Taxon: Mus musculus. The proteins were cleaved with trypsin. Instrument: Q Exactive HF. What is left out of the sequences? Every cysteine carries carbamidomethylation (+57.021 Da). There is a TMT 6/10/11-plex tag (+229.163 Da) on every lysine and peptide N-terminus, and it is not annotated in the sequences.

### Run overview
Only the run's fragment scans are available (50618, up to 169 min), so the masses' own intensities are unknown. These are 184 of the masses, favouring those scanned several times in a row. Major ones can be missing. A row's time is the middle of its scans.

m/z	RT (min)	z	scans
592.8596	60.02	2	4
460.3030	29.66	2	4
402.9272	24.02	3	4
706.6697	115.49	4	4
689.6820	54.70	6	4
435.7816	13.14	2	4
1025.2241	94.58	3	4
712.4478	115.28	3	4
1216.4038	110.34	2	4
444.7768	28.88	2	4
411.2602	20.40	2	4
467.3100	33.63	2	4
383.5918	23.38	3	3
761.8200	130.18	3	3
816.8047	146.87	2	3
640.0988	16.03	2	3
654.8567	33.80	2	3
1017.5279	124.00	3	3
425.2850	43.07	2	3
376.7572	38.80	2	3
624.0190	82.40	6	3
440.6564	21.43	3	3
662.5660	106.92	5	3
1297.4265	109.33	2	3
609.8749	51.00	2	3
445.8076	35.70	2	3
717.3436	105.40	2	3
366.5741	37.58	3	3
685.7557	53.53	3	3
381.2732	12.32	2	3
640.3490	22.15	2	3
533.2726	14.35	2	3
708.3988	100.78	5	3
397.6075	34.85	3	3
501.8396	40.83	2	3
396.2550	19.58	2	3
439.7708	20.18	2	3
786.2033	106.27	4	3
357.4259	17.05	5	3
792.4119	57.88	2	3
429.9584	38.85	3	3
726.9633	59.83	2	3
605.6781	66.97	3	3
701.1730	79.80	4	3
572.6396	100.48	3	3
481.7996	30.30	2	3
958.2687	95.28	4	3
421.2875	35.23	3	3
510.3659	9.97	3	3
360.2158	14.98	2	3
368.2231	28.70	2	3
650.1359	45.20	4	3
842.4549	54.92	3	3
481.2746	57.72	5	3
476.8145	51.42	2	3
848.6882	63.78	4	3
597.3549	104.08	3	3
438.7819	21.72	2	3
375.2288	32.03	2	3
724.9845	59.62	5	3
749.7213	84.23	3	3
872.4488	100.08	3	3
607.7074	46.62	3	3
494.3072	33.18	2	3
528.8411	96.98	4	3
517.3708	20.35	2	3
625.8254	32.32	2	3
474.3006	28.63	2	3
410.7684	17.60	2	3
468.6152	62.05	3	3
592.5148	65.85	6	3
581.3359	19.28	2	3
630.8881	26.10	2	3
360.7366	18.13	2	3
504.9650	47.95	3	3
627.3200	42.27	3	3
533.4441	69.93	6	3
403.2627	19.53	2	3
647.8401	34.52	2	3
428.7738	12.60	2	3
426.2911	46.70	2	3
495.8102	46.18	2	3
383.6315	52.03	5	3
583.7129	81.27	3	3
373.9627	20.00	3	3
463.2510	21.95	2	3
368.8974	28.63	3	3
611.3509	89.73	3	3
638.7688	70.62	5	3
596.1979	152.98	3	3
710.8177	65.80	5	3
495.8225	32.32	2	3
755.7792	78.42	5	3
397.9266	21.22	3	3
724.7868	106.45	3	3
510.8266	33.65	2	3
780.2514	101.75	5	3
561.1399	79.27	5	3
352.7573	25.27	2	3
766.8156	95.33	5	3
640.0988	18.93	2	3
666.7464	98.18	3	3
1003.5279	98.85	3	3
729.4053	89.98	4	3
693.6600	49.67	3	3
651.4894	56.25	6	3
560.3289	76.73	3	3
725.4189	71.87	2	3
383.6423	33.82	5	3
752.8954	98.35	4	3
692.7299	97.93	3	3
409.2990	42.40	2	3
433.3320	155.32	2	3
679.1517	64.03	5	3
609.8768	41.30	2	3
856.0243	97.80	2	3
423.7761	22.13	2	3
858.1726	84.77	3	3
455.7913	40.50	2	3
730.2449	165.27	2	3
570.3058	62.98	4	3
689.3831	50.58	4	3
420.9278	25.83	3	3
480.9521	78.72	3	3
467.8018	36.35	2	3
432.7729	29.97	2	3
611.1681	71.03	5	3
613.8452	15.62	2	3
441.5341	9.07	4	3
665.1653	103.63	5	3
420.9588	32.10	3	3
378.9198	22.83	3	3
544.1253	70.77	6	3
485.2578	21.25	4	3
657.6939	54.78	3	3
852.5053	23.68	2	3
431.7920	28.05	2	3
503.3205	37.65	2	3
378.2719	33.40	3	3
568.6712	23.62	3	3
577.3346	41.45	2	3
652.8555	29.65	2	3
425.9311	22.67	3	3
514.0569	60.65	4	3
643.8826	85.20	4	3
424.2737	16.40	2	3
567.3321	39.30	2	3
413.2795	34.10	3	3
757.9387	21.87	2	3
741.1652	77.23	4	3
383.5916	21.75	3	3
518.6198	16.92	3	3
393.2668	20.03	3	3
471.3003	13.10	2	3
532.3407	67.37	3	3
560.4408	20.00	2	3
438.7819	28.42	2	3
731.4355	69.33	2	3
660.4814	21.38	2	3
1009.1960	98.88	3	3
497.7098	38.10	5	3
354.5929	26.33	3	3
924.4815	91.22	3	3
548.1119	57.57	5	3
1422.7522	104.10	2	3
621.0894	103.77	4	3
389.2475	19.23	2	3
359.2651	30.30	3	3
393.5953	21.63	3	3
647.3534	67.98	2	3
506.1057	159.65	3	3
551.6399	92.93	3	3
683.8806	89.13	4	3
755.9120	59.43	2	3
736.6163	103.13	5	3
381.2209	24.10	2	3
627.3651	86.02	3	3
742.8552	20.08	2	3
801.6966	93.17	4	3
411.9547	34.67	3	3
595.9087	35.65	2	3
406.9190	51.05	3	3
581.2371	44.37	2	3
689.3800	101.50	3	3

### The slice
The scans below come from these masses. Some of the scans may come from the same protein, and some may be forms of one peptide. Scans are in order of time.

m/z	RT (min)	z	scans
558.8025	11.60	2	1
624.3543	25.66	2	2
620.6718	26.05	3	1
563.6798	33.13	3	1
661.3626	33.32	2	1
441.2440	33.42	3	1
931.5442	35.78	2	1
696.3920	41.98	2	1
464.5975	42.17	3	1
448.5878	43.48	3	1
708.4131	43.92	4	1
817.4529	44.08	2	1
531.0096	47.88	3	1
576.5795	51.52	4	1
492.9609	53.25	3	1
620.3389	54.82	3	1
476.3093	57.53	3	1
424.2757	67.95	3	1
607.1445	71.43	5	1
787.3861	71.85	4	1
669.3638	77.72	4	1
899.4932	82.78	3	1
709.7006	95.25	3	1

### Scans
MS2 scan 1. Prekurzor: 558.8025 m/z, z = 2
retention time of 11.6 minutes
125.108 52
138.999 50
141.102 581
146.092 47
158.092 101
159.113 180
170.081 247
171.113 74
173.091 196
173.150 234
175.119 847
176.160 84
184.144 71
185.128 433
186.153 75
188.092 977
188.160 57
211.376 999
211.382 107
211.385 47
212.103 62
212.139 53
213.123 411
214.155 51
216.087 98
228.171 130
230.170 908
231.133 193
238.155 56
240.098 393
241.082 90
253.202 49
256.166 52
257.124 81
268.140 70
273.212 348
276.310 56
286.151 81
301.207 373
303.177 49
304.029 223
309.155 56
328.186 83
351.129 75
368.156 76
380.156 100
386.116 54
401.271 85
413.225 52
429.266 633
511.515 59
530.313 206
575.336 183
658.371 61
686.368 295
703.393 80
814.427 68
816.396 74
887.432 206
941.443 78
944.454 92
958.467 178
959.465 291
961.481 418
Matched peaks: 175.119 [y1 +R] | 303.177 [y2 +Q] | 816.396 [y6] | 301.207 [b1 +A] | 429.266 [b2 +Q] | 686.368 [b4 +EQ] | 814.427 [b5 +Q] | 158.092 [y1-NH3] | 286.151 [y2-NH3] | 413.225 [y3-H2O] | 273.212 [a1] | 401.271 [a2] | 530.313 [a3] | 658.371 [a4] | 230.170 [intact tag]
First choice: AQEQQQR
Match probability: 0.95

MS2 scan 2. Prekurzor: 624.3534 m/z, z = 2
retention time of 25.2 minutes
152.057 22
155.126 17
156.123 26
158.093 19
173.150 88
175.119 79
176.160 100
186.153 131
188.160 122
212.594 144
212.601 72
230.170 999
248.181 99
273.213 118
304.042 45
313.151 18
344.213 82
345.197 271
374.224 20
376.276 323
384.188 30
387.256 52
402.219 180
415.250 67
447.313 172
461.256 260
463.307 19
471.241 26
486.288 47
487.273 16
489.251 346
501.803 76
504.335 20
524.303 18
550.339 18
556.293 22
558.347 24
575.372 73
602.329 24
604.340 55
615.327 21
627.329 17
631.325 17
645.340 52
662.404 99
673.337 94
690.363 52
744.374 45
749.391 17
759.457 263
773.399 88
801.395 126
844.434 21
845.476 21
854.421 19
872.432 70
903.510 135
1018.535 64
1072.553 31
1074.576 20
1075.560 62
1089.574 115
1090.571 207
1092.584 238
Matched peaks: 376.276 [y1 +K] | 447.313 [y2 +A] | 575.372 [y3 +Q] | 662.404 [y4 +S] | 759.457 [y5 +P] | 903.510 [y7 +GS] | 345.197 [b1 +D] | 402.219 [b2 +G] | 489.251 [b3 +S] | 673.337 [b5 +PS] | 801.395 [b6 +Q] | 872.432 [b7 +A] | 558.347 [y3-NH3] | 471.241 [b3-H2O] | 854.421 [b7-H2O] | 374.224 [a2] | 461.256 [a3] | 645.340 [a5] | 773.399 [a6] | 844.434 [a7] | 313.151 [PSQ internal] | 384.188 [PSQA internal] | 230.170 [intact tag]
First choice: DGSPSQAK
Match probability: 0.99

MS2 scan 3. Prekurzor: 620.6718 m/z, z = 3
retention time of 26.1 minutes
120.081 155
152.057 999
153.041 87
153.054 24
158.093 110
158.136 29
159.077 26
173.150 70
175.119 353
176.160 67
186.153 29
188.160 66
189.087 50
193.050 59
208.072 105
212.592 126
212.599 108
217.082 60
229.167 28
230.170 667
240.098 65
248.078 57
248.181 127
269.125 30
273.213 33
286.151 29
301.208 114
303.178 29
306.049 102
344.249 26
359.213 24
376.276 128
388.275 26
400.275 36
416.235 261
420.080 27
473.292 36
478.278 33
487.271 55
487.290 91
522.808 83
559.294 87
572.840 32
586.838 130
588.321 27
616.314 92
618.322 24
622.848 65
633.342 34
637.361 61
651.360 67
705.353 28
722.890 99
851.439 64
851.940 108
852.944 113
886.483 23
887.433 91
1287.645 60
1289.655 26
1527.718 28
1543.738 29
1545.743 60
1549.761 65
Compared with scan 1, the neutral mass is about 743.40 Da heavier. Recurring here: scan 1's b1, y1 and y2.
Matched peaks: 175.119 [y1 +R] | 303.178 [y2 +Q] | 559.294 [y4 +QQ] | 887.433 [y7 +AQE] | 622.848 [y8++ +K] | 722.890 [y10++ +AE] | 301.208 [b1 +A] | 416.235 [b2 +D] | 487.271 [b3 +A] | 616.314 [b4 +E] | 487.290 [b5++ +K] | 522.808 [b6++ +A] | 586.838 [b7++ +Q] | 651.360 [b8++ +E] | 158.093 [y1-NH3] | 286.151 [y2-NH3] | 273.213 [a1] | 588.321 [a4] | 230.170 [intact tag]
First choice: ADAEKAQEQQQR
Match probability: 0.99

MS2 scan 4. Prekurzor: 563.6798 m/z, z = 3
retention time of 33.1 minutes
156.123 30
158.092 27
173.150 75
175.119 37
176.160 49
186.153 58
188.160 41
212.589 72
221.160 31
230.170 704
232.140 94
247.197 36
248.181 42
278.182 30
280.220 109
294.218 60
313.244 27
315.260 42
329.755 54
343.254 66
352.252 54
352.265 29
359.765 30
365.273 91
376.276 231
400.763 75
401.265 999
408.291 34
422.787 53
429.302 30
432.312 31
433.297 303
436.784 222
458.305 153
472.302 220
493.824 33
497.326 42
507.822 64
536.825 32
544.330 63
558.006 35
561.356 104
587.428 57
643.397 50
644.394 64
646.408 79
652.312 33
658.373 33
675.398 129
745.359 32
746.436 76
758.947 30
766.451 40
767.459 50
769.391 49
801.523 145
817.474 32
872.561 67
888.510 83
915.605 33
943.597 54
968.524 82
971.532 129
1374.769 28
Matched peaks: 376.276 [y1 +K] | 433.297 [y2 +G] | 561.356 [y3 +Q] | 675.398 [y4 +N] | 746.436 [y5 +A] | 817.474 [y6 +A] | 888.510 [y7 +A] | 587.428 [b1 +K] | 294.218 [b1++] | 801.523 [b3 +VD] | 401.265 [b3++] | 872.561 [b4 +A] | 436.784 [b4++] | 943.597 [b5 +A] | 472.302 [b5++] | 507.822 [b6++ +A] | 544.330 [y3-NH3] | 658.373 [y4-NH3] | 915.605 [a5] | 558.006 [p-NH3+++] | 230.170 [intact tag]
First choice: KVDAAANQGK
Match probability: 0.99

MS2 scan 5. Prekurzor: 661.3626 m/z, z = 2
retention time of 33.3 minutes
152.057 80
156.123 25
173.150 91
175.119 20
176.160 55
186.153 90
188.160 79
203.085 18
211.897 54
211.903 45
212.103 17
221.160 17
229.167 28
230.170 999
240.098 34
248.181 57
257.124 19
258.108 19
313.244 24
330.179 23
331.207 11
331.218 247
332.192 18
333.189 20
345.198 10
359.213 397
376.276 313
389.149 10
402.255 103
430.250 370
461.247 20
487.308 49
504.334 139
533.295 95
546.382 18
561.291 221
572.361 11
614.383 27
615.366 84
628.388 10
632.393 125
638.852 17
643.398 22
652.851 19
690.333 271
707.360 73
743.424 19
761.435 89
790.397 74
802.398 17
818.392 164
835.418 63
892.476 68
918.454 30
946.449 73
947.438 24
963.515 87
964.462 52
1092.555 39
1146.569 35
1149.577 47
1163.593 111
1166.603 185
Matched peaks: 376.276 [y1 +K] | 504.334 [y2 +Q] | 632.393 [y3 +Q] | 761.435 [y4 +E] | 892.476 [y5 +M] | 963.515 [y6 +A] | 359.213 [b1 +E] | 430.250 [b2 +A] | 561.291 [b3 +M] | 690.333 [b4 +E] | 818.392 [b5 +Q] | 946.449 [b6 +Q] | 487.308 [y2-NH3] | 614.383 [y3-H2O] | 615.366 [y3-NH3] | 743.424 [y4-H2O] | 331.218 [a1] | 402.255 [a2] | 533.295 [a3] | 790.397 [a5] | 918.454 [a6] | 652.851 [p-NH3++] | 203.085 [AM internal] | 240.098 [EQ-H2O internal] | 257.124 [QQ internal] | 258.108 [EQ internal] | 389.149 [MEQ internal] | 230.170 [intact tag]
First choice: EAMEQQK
Match probability: 0.99

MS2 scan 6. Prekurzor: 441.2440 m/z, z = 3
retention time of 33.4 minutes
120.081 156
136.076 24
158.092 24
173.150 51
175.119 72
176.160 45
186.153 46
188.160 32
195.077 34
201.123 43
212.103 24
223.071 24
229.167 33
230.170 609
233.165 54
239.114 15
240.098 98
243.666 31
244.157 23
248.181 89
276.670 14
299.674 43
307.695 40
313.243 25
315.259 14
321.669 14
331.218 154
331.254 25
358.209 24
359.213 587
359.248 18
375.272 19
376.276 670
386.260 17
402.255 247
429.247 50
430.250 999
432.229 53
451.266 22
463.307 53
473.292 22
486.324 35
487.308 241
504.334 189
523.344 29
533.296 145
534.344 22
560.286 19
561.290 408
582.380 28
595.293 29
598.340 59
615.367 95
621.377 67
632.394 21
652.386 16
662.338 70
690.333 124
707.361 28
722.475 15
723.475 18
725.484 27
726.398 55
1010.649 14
The same neutral mass as scan 5, at another charge and at about the same time. The peaks in common include scan 5's b1, b2, b3, b4, y1, y2 and y3.
Matched peaks: 376.276 [y1 +K] | 504.334 [y2 +Q] | 632.394 [y3 +Q] | 359.213 [b1 +E] | 430.250 [b2 +A] | 561.290 [b3 +M] | 690.333 [b4 +E] | 359.248 [y1-NH3] | 486.324 [y2-H2O] | 487.308 [y2-NH3] | 244.157 [y2-NH3++] | 615.367 [y3-NH3] | 331.218 [a1] | 402.255 [a2] | 533.296 [a3] | 662.338 [a4] | 230.170 [intact tag]
First choice: EAMEQQK
Match probability: 0.99

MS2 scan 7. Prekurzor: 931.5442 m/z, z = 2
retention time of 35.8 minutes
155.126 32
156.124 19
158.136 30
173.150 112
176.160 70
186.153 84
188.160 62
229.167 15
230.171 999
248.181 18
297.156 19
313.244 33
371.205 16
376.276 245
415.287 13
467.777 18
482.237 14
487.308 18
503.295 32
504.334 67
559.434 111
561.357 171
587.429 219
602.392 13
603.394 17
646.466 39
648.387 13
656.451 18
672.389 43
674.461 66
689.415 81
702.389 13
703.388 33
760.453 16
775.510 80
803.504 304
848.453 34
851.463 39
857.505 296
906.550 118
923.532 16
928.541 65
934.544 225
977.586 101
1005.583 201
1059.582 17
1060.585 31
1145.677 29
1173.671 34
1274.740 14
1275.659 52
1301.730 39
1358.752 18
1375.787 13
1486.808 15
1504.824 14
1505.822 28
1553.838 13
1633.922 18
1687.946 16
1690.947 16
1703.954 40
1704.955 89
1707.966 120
Matched peaks: 376.276 [y1 +K] | 504.334 [y2 +Q] | 561.357 [y3 +G] | 689.415 [y4 +Q] | 760.453 [y5 +A] | 857.505 [y6 +P] | 928.541 [y7 +A] | 1059.582 [y8 +M] | 1275.659 [y10 +SE] | 587.429 [b1 +K] | 674.461 [b2 +S] | 803.504 [b3 +E] | 934.544 [b4 +M] | 1005.583 [b5 +A] | 503.295 [b5++] | 1173.671 [b7 +PA] | 1301.730 [b8 +Q] | 1358.752 [b9 +G] | 1486.808 [b10 +Q] | 487.308 [y2-NH3] | 672.389 [y4-NH3] | 656.451 [b2-H2O] | 559.434 [a1] | 646.466 [a2] | 775.510 [a3] | 906.550 [a4] | 977.586 [a5] | 1145.677 [a7] | 297.156 [PAQ internal] | 482.237 [PAQGQ internal] | 230.171 [intact tag]
First choice: KSEMAPAQGQK
Match probability: 0.99

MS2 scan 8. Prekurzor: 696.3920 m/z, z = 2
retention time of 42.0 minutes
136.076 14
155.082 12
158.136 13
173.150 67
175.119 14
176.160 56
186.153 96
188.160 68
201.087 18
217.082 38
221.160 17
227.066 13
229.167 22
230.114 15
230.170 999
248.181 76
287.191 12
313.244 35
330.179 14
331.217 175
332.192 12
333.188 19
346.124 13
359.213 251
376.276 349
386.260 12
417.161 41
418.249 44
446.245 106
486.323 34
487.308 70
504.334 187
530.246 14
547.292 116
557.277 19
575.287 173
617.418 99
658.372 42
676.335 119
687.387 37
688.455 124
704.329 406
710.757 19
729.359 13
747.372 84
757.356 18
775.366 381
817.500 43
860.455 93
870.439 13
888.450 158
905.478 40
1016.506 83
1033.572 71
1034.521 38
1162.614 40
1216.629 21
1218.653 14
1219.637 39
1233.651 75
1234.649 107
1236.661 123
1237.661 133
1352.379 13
Matched peaks: 376.276 [y1 +K] | 504.334 [y2 +Q] | 617.418 [y3 +L] | 688.455 [y4 +A] | 817.500 [y5 +E] | 1033.572 [y7 +SE] | 359.213 [b1 +E] | 446.245 [b2 +S] | 575.287 [b3 +E] | 704.329 [b4 +E] | 775.366 [b5 +A] | 888.450 [b6 +L] | 1016.506 [b7 +Q] | 486.323 [y2-H2O] | 487.308 [y2-NH3] | 557.277 [b3-H2O] | 757.356 [b5-H2O] | 870.439 [b6-H2O] | 331.217 [a1] | 418.249 [a2] | 547.292 [a3] | 676.335 [a4] | 747.372 [a5] | 860.455 [a6] | 687.387 [p-H2O++] | 201.087 [EA internal] | 217.082 [SE internal] | 346.124 [SEE internal] | 417.161 [SEEA internal] | 230.170 [intact tag]
First choice: ESEEALQK
Match probability: 0.99

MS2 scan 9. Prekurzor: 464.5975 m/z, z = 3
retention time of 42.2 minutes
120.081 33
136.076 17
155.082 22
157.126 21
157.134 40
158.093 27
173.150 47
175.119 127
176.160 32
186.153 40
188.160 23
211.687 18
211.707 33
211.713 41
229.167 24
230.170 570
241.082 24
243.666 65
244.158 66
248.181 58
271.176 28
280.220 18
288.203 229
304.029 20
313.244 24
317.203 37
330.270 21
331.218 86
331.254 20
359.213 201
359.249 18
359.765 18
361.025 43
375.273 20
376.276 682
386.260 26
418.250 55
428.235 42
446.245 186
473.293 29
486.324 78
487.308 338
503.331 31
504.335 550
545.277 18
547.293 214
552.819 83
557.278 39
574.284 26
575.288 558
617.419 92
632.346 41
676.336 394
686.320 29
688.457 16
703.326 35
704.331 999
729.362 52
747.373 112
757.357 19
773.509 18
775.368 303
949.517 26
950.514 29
Same neutral mass as scan 8, at another charge and at about the same time. Recurring here: scan 8's b2, b3, b4, b5, y1, y2, y3 and y4.
Matched peaks: 376.276 [y1 +K] | 504.335 [y2 +Q] | 617.419 [y3 +L] | 688.457 [y4 +A] | 359.213 [b1 +E] | 446.245 [b2 +S] | 575.288 [b3 +E] | 704.331 [b4 +E] | 775.368 [b5 +A] | 359.249 [y1-NH3] | 486.324 [y2-H2O] | 487.308 [y2-NH3] | 244.158 [y2-NH3++] | 428.235 [b2-H2O] | 557.278 [b3-H2O] | 686.320 [b4-H2O] | 757.357 [b5-H2O] | 331.218 [a1] | 418.250 [a2] | 547.293 [a3] | 676.336 [a4] | 747.373 [a5] | 230.170 [intact tag]
First choice: ESEEALQK
Match probability: 0.99

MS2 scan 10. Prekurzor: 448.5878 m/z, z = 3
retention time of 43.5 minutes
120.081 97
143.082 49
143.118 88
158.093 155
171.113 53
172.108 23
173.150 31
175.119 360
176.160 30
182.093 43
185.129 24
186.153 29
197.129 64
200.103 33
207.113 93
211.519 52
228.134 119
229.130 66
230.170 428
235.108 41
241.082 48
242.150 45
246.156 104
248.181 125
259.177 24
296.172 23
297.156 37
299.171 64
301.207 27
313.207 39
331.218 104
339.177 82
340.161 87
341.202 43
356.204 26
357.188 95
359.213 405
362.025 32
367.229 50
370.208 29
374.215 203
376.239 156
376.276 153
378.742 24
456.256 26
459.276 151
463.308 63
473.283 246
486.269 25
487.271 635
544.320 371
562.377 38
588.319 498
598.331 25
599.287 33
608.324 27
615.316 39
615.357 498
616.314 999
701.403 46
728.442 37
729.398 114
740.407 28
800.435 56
Matched peaks: 175.119 [y1 +R] | 246.156 [y2 +A] | 374.215 [y3 +Q] | 473.283 [y4 +V] | 544.320 [y5 +A] | 615.357 [y6 +A] | 728.442 [y7 +I] | 359.213 [b1 +E] | 487.271 [b2 +Q] | 616.314 [b3 +E] | 729.398 [b4 +I] | 800.435 [b5 +A] | 158.093 [y1-NH3] | 229.130 [y2-NH3] | 356.204 [y3-H2O] | 357.188 [y3-NH3] | 456.256 [y4-NH3] | 598.331 [y6-NH3] | 599.287 [b3-NH3] | 331.218 [a1] | 459.276 [a2] | 588.319 [a3] | 701.403 [a4] | 143.082 [AA internal] | 143.118 [AV-CO internal] | 171.113 [AV internal] | 172.108 [QA-CO internal] | 185.129 [IA internal] | 200.103 [QA internal] | 228.134 [VQ internal] | 242.150 [AAV internal] | 299.171 [AVQ internal] | 370.208 [AAVQ internal] | 230.170 [intact tag]
First choice: EQEIAAVQAR
Match probability: 0.99

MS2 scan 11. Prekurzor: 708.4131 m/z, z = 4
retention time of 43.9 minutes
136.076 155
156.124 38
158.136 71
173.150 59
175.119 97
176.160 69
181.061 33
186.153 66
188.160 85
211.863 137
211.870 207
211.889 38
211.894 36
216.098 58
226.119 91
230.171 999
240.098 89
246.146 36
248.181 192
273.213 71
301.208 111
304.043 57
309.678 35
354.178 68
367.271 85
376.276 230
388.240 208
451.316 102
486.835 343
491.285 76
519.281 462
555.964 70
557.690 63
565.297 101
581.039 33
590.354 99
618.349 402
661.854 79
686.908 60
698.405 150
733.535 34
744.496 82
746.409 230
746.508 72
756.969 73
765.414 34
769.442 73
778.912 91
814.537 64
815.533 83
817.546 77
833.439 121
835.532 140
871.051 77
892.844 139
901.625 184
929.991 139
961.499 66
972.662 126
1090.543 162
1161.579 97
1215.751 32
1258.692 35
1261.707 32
Matched peaks: 376.276 [y1 +K] | 733.535 [y2 +K] | 367.271 [y2++] | 901.625 [y4 +PA] | 451.316 [y4++] | 972.662 [y5 +A] | 486.835 [y5++] | 1215.751 [y7 +QD] | 835.532 [y9++ +PK] | 871.051 [y10++ +A] | 581.039 [y10+++] | 301.208 [b1 +A] | 388.240 [b2 +S] | 519.281 [b3 +M] | 618.349 [b4 +V] | 746.409 [b5 +Q] | 833.439 [b6 +S] | 961.499 [b7 +Q] | 1090.543 [b8 +E] | 1161.579 [b9 +A] | 929.991 [b13++] | 273.213 [a1] | 491.285 [a3] | 590.354 [a4] | 216.098 [QS internal] | 698.405 [PKQD internal] | 769.442 [PKQDA internal] | 230.171 [intact tag]
First choice: ASMVQSQEAPKQDAPAKK
Match probability: 0.99

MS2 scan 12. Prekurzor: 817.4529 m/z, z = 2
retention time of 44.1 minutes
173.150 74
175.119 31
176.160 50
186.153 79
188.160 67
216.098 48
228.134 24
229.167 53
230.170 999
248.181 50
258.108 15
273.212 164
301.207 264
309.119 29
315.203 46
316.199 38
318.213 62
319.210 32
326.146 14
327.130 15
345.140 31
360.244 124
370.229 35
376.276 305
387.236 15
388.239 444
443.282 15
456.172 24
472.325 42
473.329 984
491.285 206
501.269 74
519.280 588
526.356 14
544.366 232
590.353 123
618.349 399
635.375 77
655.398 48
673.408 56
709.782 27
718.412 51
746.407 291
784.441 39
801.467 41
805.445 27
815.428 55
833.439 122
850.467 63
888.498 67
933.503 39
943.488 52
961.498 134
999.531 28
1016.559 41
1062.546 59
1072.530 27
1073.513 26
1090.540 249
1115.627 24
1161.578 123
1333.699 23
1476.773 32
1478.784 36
Relative to scan 11, the neutral mass is about 1196.73 Da lighter. Recurring here: scan 11's b3, b4, b5, b6, b7, b8, b9 and y1.
Matched peaks: 376.276 [y1 +K] | 473.329 [y2 +P] | 544.366 [y3 +A] | 673.408 [y4 +E] | 801.467 [y5 +Q] | 888.498 [y6 +S] | 1016.559 [y7 +Q] | 1115.627 [y8 +V] | 1333.699 [y10 +SM] | 301.207 [b1 +A] | 388.239 [b2 +S] | 519.280 [b3 +M] | 618.349 [b4 +V] | 746.407 [b5 +Q] | 833.439 [b6 +S] | 961.498 [b7 +Q] | 1090.540 [b8 +E] | 1161.578 [b9 +A] | 526.356 [y3-H2O] | 655.398 [y4-H2O] | 784.441 [y5-NH3] | 999.531 [y7-NH3] | 370.229 [b2-H2O] | 501.269 [b3-H2O] | 815.428 [b6-H2O] | 943.488 [b7-H2O] | 1072.530 [b8-H2O] | 1073.513 [b8-NH3] | 273.212 [a1] | 360.244 [a2] | 491.285 [a3] | 590.353 [a4] | 718.412 [a5] | 805.445 [a6] | 933.503 [a7] | 1062.546 [a8] | 216.098 [QS internal] | 228.134 [VQ internal] | 258.108 [QE internal] | 327.130 [SQE-H2O internal] | 345.140 [SQE internal] | 230.170 [intact tag]
First choice: ASMVQSQEAPK
Match probability: 0.99

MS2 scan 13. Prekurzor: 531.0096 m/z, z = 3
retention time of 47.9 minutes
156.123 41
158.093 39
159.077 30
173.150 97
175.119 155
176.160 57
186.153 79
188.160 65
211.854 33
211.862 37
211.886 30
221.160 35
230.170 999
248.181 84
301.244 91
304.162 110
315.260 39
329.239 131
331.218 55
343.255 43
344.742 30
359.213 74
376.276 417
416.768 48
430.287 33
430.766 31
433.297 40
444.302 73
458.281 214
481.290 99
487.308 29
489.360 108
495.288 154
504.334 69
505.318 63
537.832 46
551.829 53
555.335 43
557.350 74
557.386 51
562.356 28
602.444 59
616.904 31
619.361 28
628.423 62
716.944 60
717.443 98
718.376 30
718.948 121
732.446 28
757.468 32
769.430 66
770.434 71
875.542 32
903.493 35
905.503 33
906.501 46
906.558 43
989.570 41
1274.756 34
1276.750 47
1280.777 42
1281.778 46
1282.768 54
Matched peaks: 376.276 [y1 +K] | 489.360 [y2 +L] | 602.444 [y3 +L] | 875.542 [y6 +GSE] | 616.904 [y7++ +K] | 359.213 [b1 +E] | 430.766 [b4++ +KGS] | 989.570 [b5 +E] | 495.288 [b5++] | 551.829 [b6++ +L] | 331.218 [a1] | 230.170 [intact tag]
First choice: EKGSELLK
Match probability: 0.90

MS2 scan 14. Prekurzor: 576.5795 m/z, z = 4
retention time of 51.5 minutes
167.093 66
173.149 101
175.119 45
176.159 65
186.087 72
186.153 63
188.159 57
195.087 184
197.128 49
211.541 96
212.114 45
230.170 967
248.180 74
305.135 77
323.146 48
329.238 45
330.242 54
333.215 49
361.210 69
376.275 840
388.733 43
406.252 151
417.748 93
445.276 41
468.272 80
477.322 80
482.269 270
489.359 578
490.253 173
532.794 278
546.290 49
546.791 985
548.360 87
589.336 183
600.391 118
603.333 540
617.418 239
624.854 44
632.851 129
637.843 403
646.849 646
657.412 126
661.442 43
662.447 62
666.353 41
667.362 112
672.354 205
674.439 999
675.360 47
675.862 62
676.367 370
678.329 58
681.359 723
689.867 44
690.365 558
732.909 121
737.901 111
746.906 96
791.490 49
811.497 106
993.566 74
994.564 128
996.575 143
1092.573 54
Matched peaks: 376.275 [y1 +K] | 489.359 [y2 +L] | 617.418 [y3 +Q] | 674.439 [y4 +G] | 811.497 [y5 +H] | 406.252 [y5++] | 417.748 [b3++ +SKC] | 482.269 [b4++ +E] | 1092.573 [b5 +E] | 546.791 [b5++] | 603.333 [b6++ +L] | 646.849 [b7++ +S] | 690.365 [b8++ +S] | 746.906 [b9++ +L] | 600.391 [y3-NH3] | 657.412 [y4-NH3] | 637.843 [b7-H2O++] | 681.359 [b8-H2O++] | 737.901 [b9-H2O++] | 167.093 [HG-CO internal] | 186.087 [GQ internal] | 195.087 [HG internal] | 323.146 [HGQ internal] | 230.170 [intact tag]
First choice: SKCEELSSLHGQLK
Match probability: 0.99

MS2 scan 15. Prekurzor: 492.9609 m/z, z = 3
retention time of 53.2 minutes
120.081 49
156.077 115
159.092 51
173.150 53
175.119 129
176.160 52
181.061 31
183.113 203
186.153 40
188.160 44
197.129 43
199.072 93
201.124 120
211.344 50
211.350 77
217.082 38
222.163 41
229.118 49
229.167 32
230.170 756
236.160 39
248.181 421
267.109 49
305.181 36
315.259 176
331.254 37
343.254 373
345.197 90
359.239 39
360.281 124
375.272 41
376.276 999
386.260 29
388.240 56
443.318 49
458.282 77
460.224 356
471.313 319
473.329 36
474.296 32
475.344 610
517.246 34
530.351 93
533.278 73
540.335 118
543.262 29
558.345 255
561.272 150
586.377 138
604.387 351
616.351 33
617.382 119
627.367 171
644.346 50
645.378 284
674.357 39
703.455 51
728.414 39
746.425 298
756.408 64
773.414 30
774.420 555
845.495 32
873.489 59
Matched peaks: 376.276 [y1 +K] | 475.344 [y2 +V] | 604.387 [y3 +E] | 703.455 [y4 +V] | 343.254 [b1 +L] | 471.313 [b2 +Q] | 558.345 [b3 +S] | 645.378 [b4 +S] | 774.420 [b5 +E] | 873.489 [b6 +V] | 586.377 [y3-H2O] | 540.335 [b3-H2O] | 627.367 [b4-H2O] | 756.408 [b5-H2O] | 315.259 [a1] | 443.318 [a2] | 530.351 [a3] | 617.382 [a4] | 746.425 [a5] | 845.495 [a6] | 199.072 [SE-H2O internal] | 201.124 [EV-CO internal] | 217.082 [SE internal] | 229.118 [EV internal] | 230.170 [intact tag]
First choice: LQSSEVEVK
Match probability: 0.99

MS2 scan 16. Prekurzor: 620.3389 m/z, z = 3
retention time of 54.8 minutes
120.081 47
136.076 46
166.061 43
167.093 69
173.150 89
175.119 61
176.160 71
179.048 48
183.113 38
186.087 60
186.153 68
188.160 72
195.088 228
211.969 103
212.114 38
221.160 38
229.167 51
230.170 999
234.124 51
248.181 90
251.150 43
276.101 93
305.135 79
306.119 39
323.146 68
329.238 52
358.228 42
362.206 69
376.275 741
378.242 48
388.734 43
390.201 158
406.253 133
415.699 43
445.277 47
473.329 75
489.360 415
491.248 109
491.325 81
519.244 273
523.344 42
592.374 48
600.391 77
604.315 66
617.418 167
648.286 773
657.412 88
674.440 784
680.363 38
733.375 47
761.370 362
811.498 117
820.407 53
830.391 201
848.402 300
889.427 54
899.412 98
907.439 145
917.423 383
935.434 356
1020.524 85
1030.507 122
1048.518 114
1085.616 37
Relative to scan 14, the neutral mass is about 444.29 Da lighter. The peaks in common include scan 14's y1, y2, y3, y4, y5 and y5++. Moved by the same mass: that scan's b5 to 648.286 (b3 here).
Matched peaks: 376.275 [y1 +K] | 489.360 [y2 +L] | 617.418 [y3 +Q] | 674.440 [y4 +G] | 811.498 [y5 +H] | 406.253 [y5++] | 390.201 [b1 +C] | 519.244 [b2 +E] | 648.286 [b3 +E] | 761.370 [b4 +L] | 848.402 [b5 +S] | 935.434 [b6 +S] | 1048.518 [b7 +L] | 600.391 [y3-NH3] | 657.412 [y4-NH3] | 830.391 [b5-H2O] | 917.423 [b6-H2O] | 1030.507 [b7-H2O] | 733.375 [b11-H2O++] | 362.206 [a1] | 491.248 [a2] | 820.407 [a5] | 907.439 [a6] | 1020.524 [a7] | 167.093 [HG-CO internal] | 186.087 [GQ internal] | 195.088 [HG internal] | 251.150 [LH internal] | 323.146 [HGQ internal] | 230.170 [intact tag]
First choice: CEELSSLHGQLK
Match probability: 0.99

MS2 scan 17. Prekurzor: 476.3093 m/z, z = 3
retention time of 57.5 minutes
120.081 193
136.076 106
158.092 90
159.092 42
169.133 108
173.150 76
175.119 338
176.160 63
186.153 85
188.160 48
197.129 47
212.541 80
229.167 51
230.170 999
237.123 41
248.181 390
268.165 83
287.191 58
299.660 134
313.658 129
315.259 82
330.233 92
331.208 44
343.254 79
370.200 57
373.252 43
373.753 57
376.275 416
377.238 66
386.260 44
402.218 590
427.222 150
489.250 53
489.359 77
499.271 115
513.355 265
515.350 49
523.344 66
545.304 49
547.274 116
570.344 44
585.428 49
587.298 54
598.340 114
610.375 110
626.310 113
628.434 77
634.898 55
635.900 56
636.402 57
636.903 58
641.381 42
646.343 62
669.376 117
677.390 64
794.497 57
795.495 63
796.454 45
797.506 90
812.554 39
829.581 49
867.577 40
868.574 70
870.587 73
Matched peaks: 175.119 [y1 +R] | 829.581 [y5] | 513.355 [y7++ +PV] | 287.191 [b1 +G] | 402.218 [b2 +D] | 499.271 [b3 +P] | 598.340 [b4 +V] | 669.376 [b5 +A] | 158.092 [y1-NH3] | 515.350 [y2-NH3] | 628.434 [y3-NH3] | 812.554 [y5-NH3] | 570.344 [a4] | 641.381 [a5] | 268.165 [PVA internal] | 230.170 [intact tag]
First choice: GDPVAILKR
Match probability: 0.99

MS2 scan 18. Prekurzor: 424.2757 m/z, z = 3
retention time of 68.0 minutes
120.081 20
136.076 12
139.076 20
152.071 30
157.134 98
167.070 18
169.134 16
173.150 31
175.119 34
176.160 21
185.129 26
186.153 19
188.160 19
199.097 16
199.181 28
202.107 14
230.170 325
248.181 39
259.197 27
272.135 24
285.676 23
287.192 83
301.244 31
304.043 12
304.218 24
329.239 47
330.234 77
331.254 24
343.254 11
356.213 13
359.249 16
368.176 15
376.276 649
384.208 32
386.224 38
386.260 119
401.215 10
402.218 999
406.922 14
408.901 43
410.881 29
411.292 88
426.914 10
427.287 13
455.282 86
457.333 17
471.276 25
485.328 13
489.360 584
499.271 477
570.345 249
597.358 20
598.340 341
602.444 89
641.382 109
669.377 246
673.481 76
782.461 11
Against scan 17, this peptide measures about 156.10 Da lighter. The peaks in common include that scan's b1, b2, b3, b4 and b5. Shifted by that mass: that scan's y5 to 673.481 (y4 here).
Matched peaks: 376.276 [y1 +K] | 489.360 [y2 +L] | 602.444 [y3 +I] | 673.481 [y4 +A] | 287.192 [b1 +G] | 402.218 [b2 +D] | 499.271 [b3 +P] | 598.340 [b4 +V] | 669.377 [b5 +A] | 782.461 [b6 +I] | 359.249 [y1-NH3] | 384.208 [b2-H2O] | 259.197 [a1] | 471.276 [a3] | 570.345 [a4] | 641.382 [a5] | 157.134 [AI-CO internal] | 185.129 [AI internal] | 230.170 [intact tag]
First choice: GDPVAILK
Match probability: 0.99

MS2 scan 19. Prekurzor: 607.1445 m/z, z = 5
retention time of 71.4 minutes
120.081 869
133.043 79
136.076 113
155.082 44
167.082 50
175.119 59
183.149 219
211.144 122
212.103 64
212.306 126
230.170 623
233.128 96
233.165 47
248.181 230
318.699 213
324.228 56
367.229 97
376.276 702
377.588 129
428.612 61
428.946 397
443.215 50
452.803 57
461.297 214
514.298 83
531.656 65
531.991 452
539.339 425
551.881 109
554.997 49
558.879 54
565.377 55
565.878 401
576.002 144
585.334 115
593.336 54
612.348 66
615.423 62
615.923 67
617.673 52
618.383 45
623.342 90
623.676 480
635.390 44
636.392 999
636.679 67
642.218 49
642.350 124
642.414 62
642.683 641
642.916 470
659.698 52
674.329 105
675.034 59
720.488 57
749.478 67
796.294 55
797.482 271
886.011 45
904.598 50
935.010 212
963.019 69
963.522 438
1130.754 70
Matched peaks: 376.276 [y1 +K] | 539.339 [y2 +Y] | 636.392 [y3 +P] | 318.699 [y3++] | 749.478 [y4 +L] | 1130.754 [b4] | 565.878 [b4++] | 377.588 [b4+++] | 642.916 [b6++ +PG] | 428.946 [b6+++] | 461.297 [b7+++ +P] | 797.482 [b9++ +PD] | 531.991 [b9+++] | 585.334 [b10+++ +C] | 935.010 [b11++ +D] | 623.676 [b11+++] | 963.522 [b12++ +G] | 642.683 [b12+++] | 675.034 [b13+++ +P] | 618.383 [y3-H2O] | 155.082 [PG internal] | 183.149 [PL-CO internal] | 211.144 [PL internal] | 642.218 [PPDCDG internal] | 120.081 [imm(F)] | 133.043 [imm(C(cam))] | 136.076 [imm(Y)] | 230.170 [intact tag]
First choice: KKGEPGPPDCDGPLFLPYK
Match probability: 0.90

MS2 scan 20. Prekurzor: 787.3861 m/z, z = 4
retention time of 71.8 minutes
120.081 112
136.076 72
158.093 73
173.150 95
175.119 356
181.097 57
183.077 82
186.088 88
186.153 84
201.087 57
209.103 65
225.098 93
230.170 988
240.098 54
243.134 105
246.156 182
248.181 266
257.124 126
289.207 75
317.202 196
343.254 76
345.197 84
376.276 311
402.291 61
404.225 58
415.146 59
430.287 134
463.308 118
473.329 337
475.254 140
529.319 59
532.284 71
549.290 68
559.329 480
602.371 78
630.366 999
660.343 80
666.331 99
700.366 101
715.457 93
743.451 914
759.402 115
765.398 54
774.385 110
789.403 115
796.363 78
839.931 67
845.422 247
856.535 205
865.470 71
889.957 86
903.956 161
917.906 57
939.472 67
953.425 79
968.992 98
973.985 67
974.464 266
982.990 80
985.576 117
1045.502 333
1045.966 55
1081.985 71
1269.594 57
Matched peaks: 175.119 [y1 +R] | 404.225 [y3 +QT] | 532.284 [y4 +Q] | 660.343 [y5 +Q] | 774.385 [y6 +N] | 845.422 [y7 +A] | 974.464 [y8 +E] | 1045.502 [y9 +A] | 1269.594 [y11 +SH] | 917.906 [y16++] | 953.425 [y17++ +A] | 1045.966 [y19++ +GQ] | 317.202 [b1 +S] | 430.287 [b2 +I] | 559.329 [b3 +E] | 630.366 [b4 +A] | 743.451 [b5 +L] | 856.535 [b6 +L] | 985.576 [b7 +E] | 158.093 [y1-NH3] | 289.207 [a1] | 402.291 [a2] | 602.371 [a4] | 715.457 [a5] | 183.077 [EA-H2O internal] | 186.088 [GQ internal] | 201.087 [EA internal] | 209.103 [HA internal] | 225.098 [SH internal] | 243.134 [IE internal] | 257.124 [QQ internal] | 230.170 [intact tag]
First choice: SIEALLEAGQAQDTQASHAEANQQQTR, carrying a sodium ion in place of a proton (+21.982 Da) at an undetermined site
Match probability: 0.90

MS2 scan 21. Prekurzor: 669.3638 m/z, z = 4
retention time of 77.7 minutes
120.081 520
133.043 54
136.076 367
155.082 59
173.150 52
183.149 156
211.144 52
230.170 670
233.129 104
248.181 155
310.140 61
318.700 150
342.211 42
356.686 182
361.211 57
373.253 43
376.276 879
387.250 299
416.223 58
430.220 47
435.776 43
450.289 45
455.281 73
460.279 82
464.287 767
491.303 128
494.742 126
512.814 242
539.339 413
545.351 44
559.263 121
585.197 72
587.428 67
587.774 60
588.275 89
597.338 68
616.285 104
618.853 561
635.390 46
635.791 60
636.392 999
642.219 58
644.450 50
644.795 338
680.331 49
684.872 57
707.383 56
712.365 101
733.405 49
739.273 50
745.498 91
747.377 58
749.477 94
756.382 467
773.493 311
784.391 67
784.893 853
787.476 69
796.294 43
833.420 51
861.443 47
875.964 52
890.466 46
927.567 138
Relative to scan 19, this peptide measures about 357.26 Da lighter. Shared peaks include scan 19's y1, y2, y3, y3++ and y4. Shifted by that mass, divided by the ion's charge: scan 19's b4 to 773.493 (b3 here), b4++ to 387.250 (b3++ here), b6++ to 464.287 (b5++ here), b9++ to 618.853 (b8++ here), b11++ to 756.382 (b10++ here).
Matched peaks: 376.276 [y1 +K] | 539.339 [y2 +Y] | 636.392 [y3 +P] | 318.700 [y3++] | 749.477 [y4 +L] | 587.428 [b1 +K] | 644.450 [b2 +G] | 773.493 [b3 +E] | 387.250 [b3++] | 435.776 [b4++ +P] | 927.567 [b5 +G] | 464.287 [b5++] | 512.814 [b6++ +P] | 618.853 [b8++ +PD] | 756.382 [b10++ +CD] | 784.893 [b11++ +G] | 833.420 [b12++ +P] | 455.281 [b5-H2O++] | 747.377 [b10-H2O++] | 745.498 [a3] | 155.082 [PG internal] | 183.149 [PL-CO internal] | 211.144 [PL internal] | 310.140 [PPD internal] | 585.197 [PPDCD internal] | 642.219 [PPDCDG internal] | 120.081 [imm(F)] | 133.043 [imm(C(cam))] | 136.076 [imm(Y)] | 230.170 [intact tag]
First choice: KGEPGPPDCDGPLFLPYK
Match probability: 0.90

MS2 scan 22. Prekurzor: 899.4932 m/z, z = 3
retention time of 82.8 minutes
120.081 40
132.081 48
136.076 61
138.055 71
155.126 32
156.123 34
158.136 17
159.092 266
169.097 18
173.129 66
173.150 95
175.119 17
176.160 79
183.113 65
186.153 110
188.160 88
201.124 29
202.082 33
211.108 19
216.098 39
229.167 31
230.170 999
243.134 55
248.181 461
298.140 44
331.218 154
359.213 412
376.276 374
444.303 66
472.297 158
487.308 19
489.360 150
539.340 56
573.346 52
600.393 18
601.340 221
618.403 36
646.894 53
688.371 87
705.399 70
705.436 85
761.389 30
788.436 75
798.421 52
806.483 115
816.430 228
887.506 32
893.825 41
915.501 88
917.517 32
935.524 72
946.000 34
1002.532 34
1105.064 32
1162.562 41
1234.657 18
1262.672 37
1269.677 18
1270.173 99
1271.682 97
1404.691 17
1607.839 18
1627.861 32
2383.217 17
Matched peaks: 376.276 [y1 +K] | 489.360 [y2 +L] | 618.403 [y3 +E] | 705.436 [y4 +S] | 806.483 [y5 +T] | 935.524 [y6 +E] | 646.894 [y7++ +K] | 359.213 [b1 +E] | 472.297 [b2 +L] | 601.340 [b3 +E] | 688.371 [b4 +S] | 816.430 [b5 +Q] | 915.501 [b6 +V] | 1002.532 [b7 +S] | 1162.562 [b8 +C] | 1404.691 [b10 +LE] | 946.000 [b12++ +KE] | 600.393 [y3-H2O] | 917.517 [y6-H2O] | 798.421 [b5-H2O] | 331.218 [a1] | 444.303 [a2] | 573.346 [a3] | 788.436 [a5] | 887.506 [a6] | 893.825 [p-NH3+++] | 216.098 [SQ internal] | 243.134 [LE internal] | 487.308 [EK internal] | 230.170 [intact tag]
First choice: ELESQVSCLEKETSELK
Match probability: 0.99

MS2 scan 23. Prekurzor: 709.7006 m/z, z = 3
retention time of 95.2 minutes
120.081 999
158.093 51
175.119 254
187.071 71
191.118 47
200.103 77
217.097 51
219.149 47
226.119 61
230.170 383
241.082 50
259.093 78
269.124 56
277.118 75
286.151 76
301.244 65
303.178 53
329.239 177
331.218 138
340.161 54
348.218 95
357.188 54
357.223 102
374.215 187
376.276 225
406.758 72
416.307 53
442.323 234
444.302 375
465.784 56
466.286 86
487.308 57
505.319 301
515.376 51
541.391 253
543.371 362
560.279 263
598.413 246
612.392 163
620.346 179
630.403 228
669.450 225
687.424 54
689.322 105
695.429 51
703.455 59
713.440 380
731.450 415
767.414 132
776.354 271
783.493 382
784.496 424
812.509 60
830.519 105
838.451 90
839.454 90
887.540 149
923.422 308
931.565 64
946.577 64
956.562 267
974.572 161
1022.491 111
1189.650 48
Matched peaks: 175.119 [y1 +R] | 303.178 [y2 +Q] | 374.215 [y3 +A] | 560.279 [y5 +GE] | 689.322 [y6 +E] | 776.354 [y7 +S] | 923.422 [y8 +F] | 1022.491 [y9 +V] | 331.218 [b1 +T] | 444.302 [b2 +L] | 543.371 [b3 +V] | 630.403 [b4 +S] | 731.450 [b5 +T] | 830.519 [b6 +V] | 887.540 [b7 +G] | 974.572 [b8 +S] | 158.093 [y1-NH3] | 286.151 [y2-NH3] | 357.188 [y3-NH3] | 612.392 [b4-H2O] | 713.440 [b5-H2O] | 812.509 [b6-H2O] | 956.562 [b8-H2O] | 416.307 [a2] | 515.376 [a3] | 703.455 [a5] | 946.577 [a8] | 187.071 [EG internal] | 200.103 [AQ internal] | 120.081 [imm(F)] | 230.170 [intact tag]
First choice: TLVSTVGSMVFSEGEAQR
Match probability: 0.99
Probably co-isolated: VLVGANFEEVAFDEK, charge 3, m/z 709.06; its peaks: 376.276 [y1] | 442.323 [b2] | 505.319 [y2] | 541.391 [b3] | 598.413 [b4] | 620.346 [y3] | 669.450 [b5] | 767.414 [y4] | 783.493 [b6] | 838.451 [y5]

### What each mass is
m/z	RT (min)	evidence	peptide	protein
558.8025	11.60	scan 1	AQEQQQR	Rrbp1
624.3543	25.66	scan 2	DGSPSQAK	Rrbp1
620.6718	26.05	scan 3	ADAEKAQEQQQR	Rrbp1
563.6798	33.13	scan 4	KVDAAANQGK	Rrbp1
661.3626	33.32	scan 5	EAMEQQK	Rrbp1
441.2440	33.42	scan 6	EAMEQQK	Rrbp1
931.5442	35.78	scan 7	KSEMAPAQGQK	Rrbp1
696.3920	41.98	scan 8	ESEEALQK	Rrbp1
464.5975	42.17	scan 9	ESEEALQK	Rrbp1
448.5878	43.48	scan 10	EQEIAAVQAR	Rrbp1
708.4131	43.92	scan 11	ASMVQSQEAPKQDAPAKK	Rrbp1
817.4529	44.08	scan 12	ASMVQSQEAPK	Rrbp1
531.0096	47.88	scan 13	EKGSELLK	Rrbp1
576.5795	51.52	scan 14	SKCEELSSLHGQLK	Rrbp1
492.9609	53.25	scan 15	LQSSEVEVK	Rrbp1
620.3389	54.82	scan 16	CEELSSLHGQLK	Rrbp1
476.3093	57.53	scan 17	GDPVAILKR	Rrbp1
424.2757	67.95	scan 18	GDPVAILK	Rrbp1
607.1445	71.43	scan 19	KKGEPGPPDCDGPLFLPYK	Rrbp1
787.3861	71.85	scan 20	SIEALLEAGQAQDTQASHAEANQQQTR and a sodium ion in place of a proton (+21.982 Da), position not fixed by the fragments	Rrbp1
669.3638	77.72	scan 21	KGEPGPPDCDGPLFLPYK	Rrbp1
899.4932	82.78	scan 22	ELESQVSCLEKETSELK	Rrbp1
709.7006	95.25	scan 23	TLVSTVGSMVFSEGEAQR	Rrbp1

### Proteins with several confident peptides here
- Scans 1, 2, 3, 4, 5, 6, 7, 8, 9, 10, 11, 12, 13, 14, 15, 16, 17, 18, 19, 20, 21, 22 and 23: 21 peptides of Ribosome-binding protein 1 (Rrbp1, Q99PL5). These scans cover residues 784-830, 836-872, 895-903, 955-964, 1078-1085, 1106-1117, 1125-1147, 1162-1188, 1191-1214 and 1291-1298 of its 1605 residues.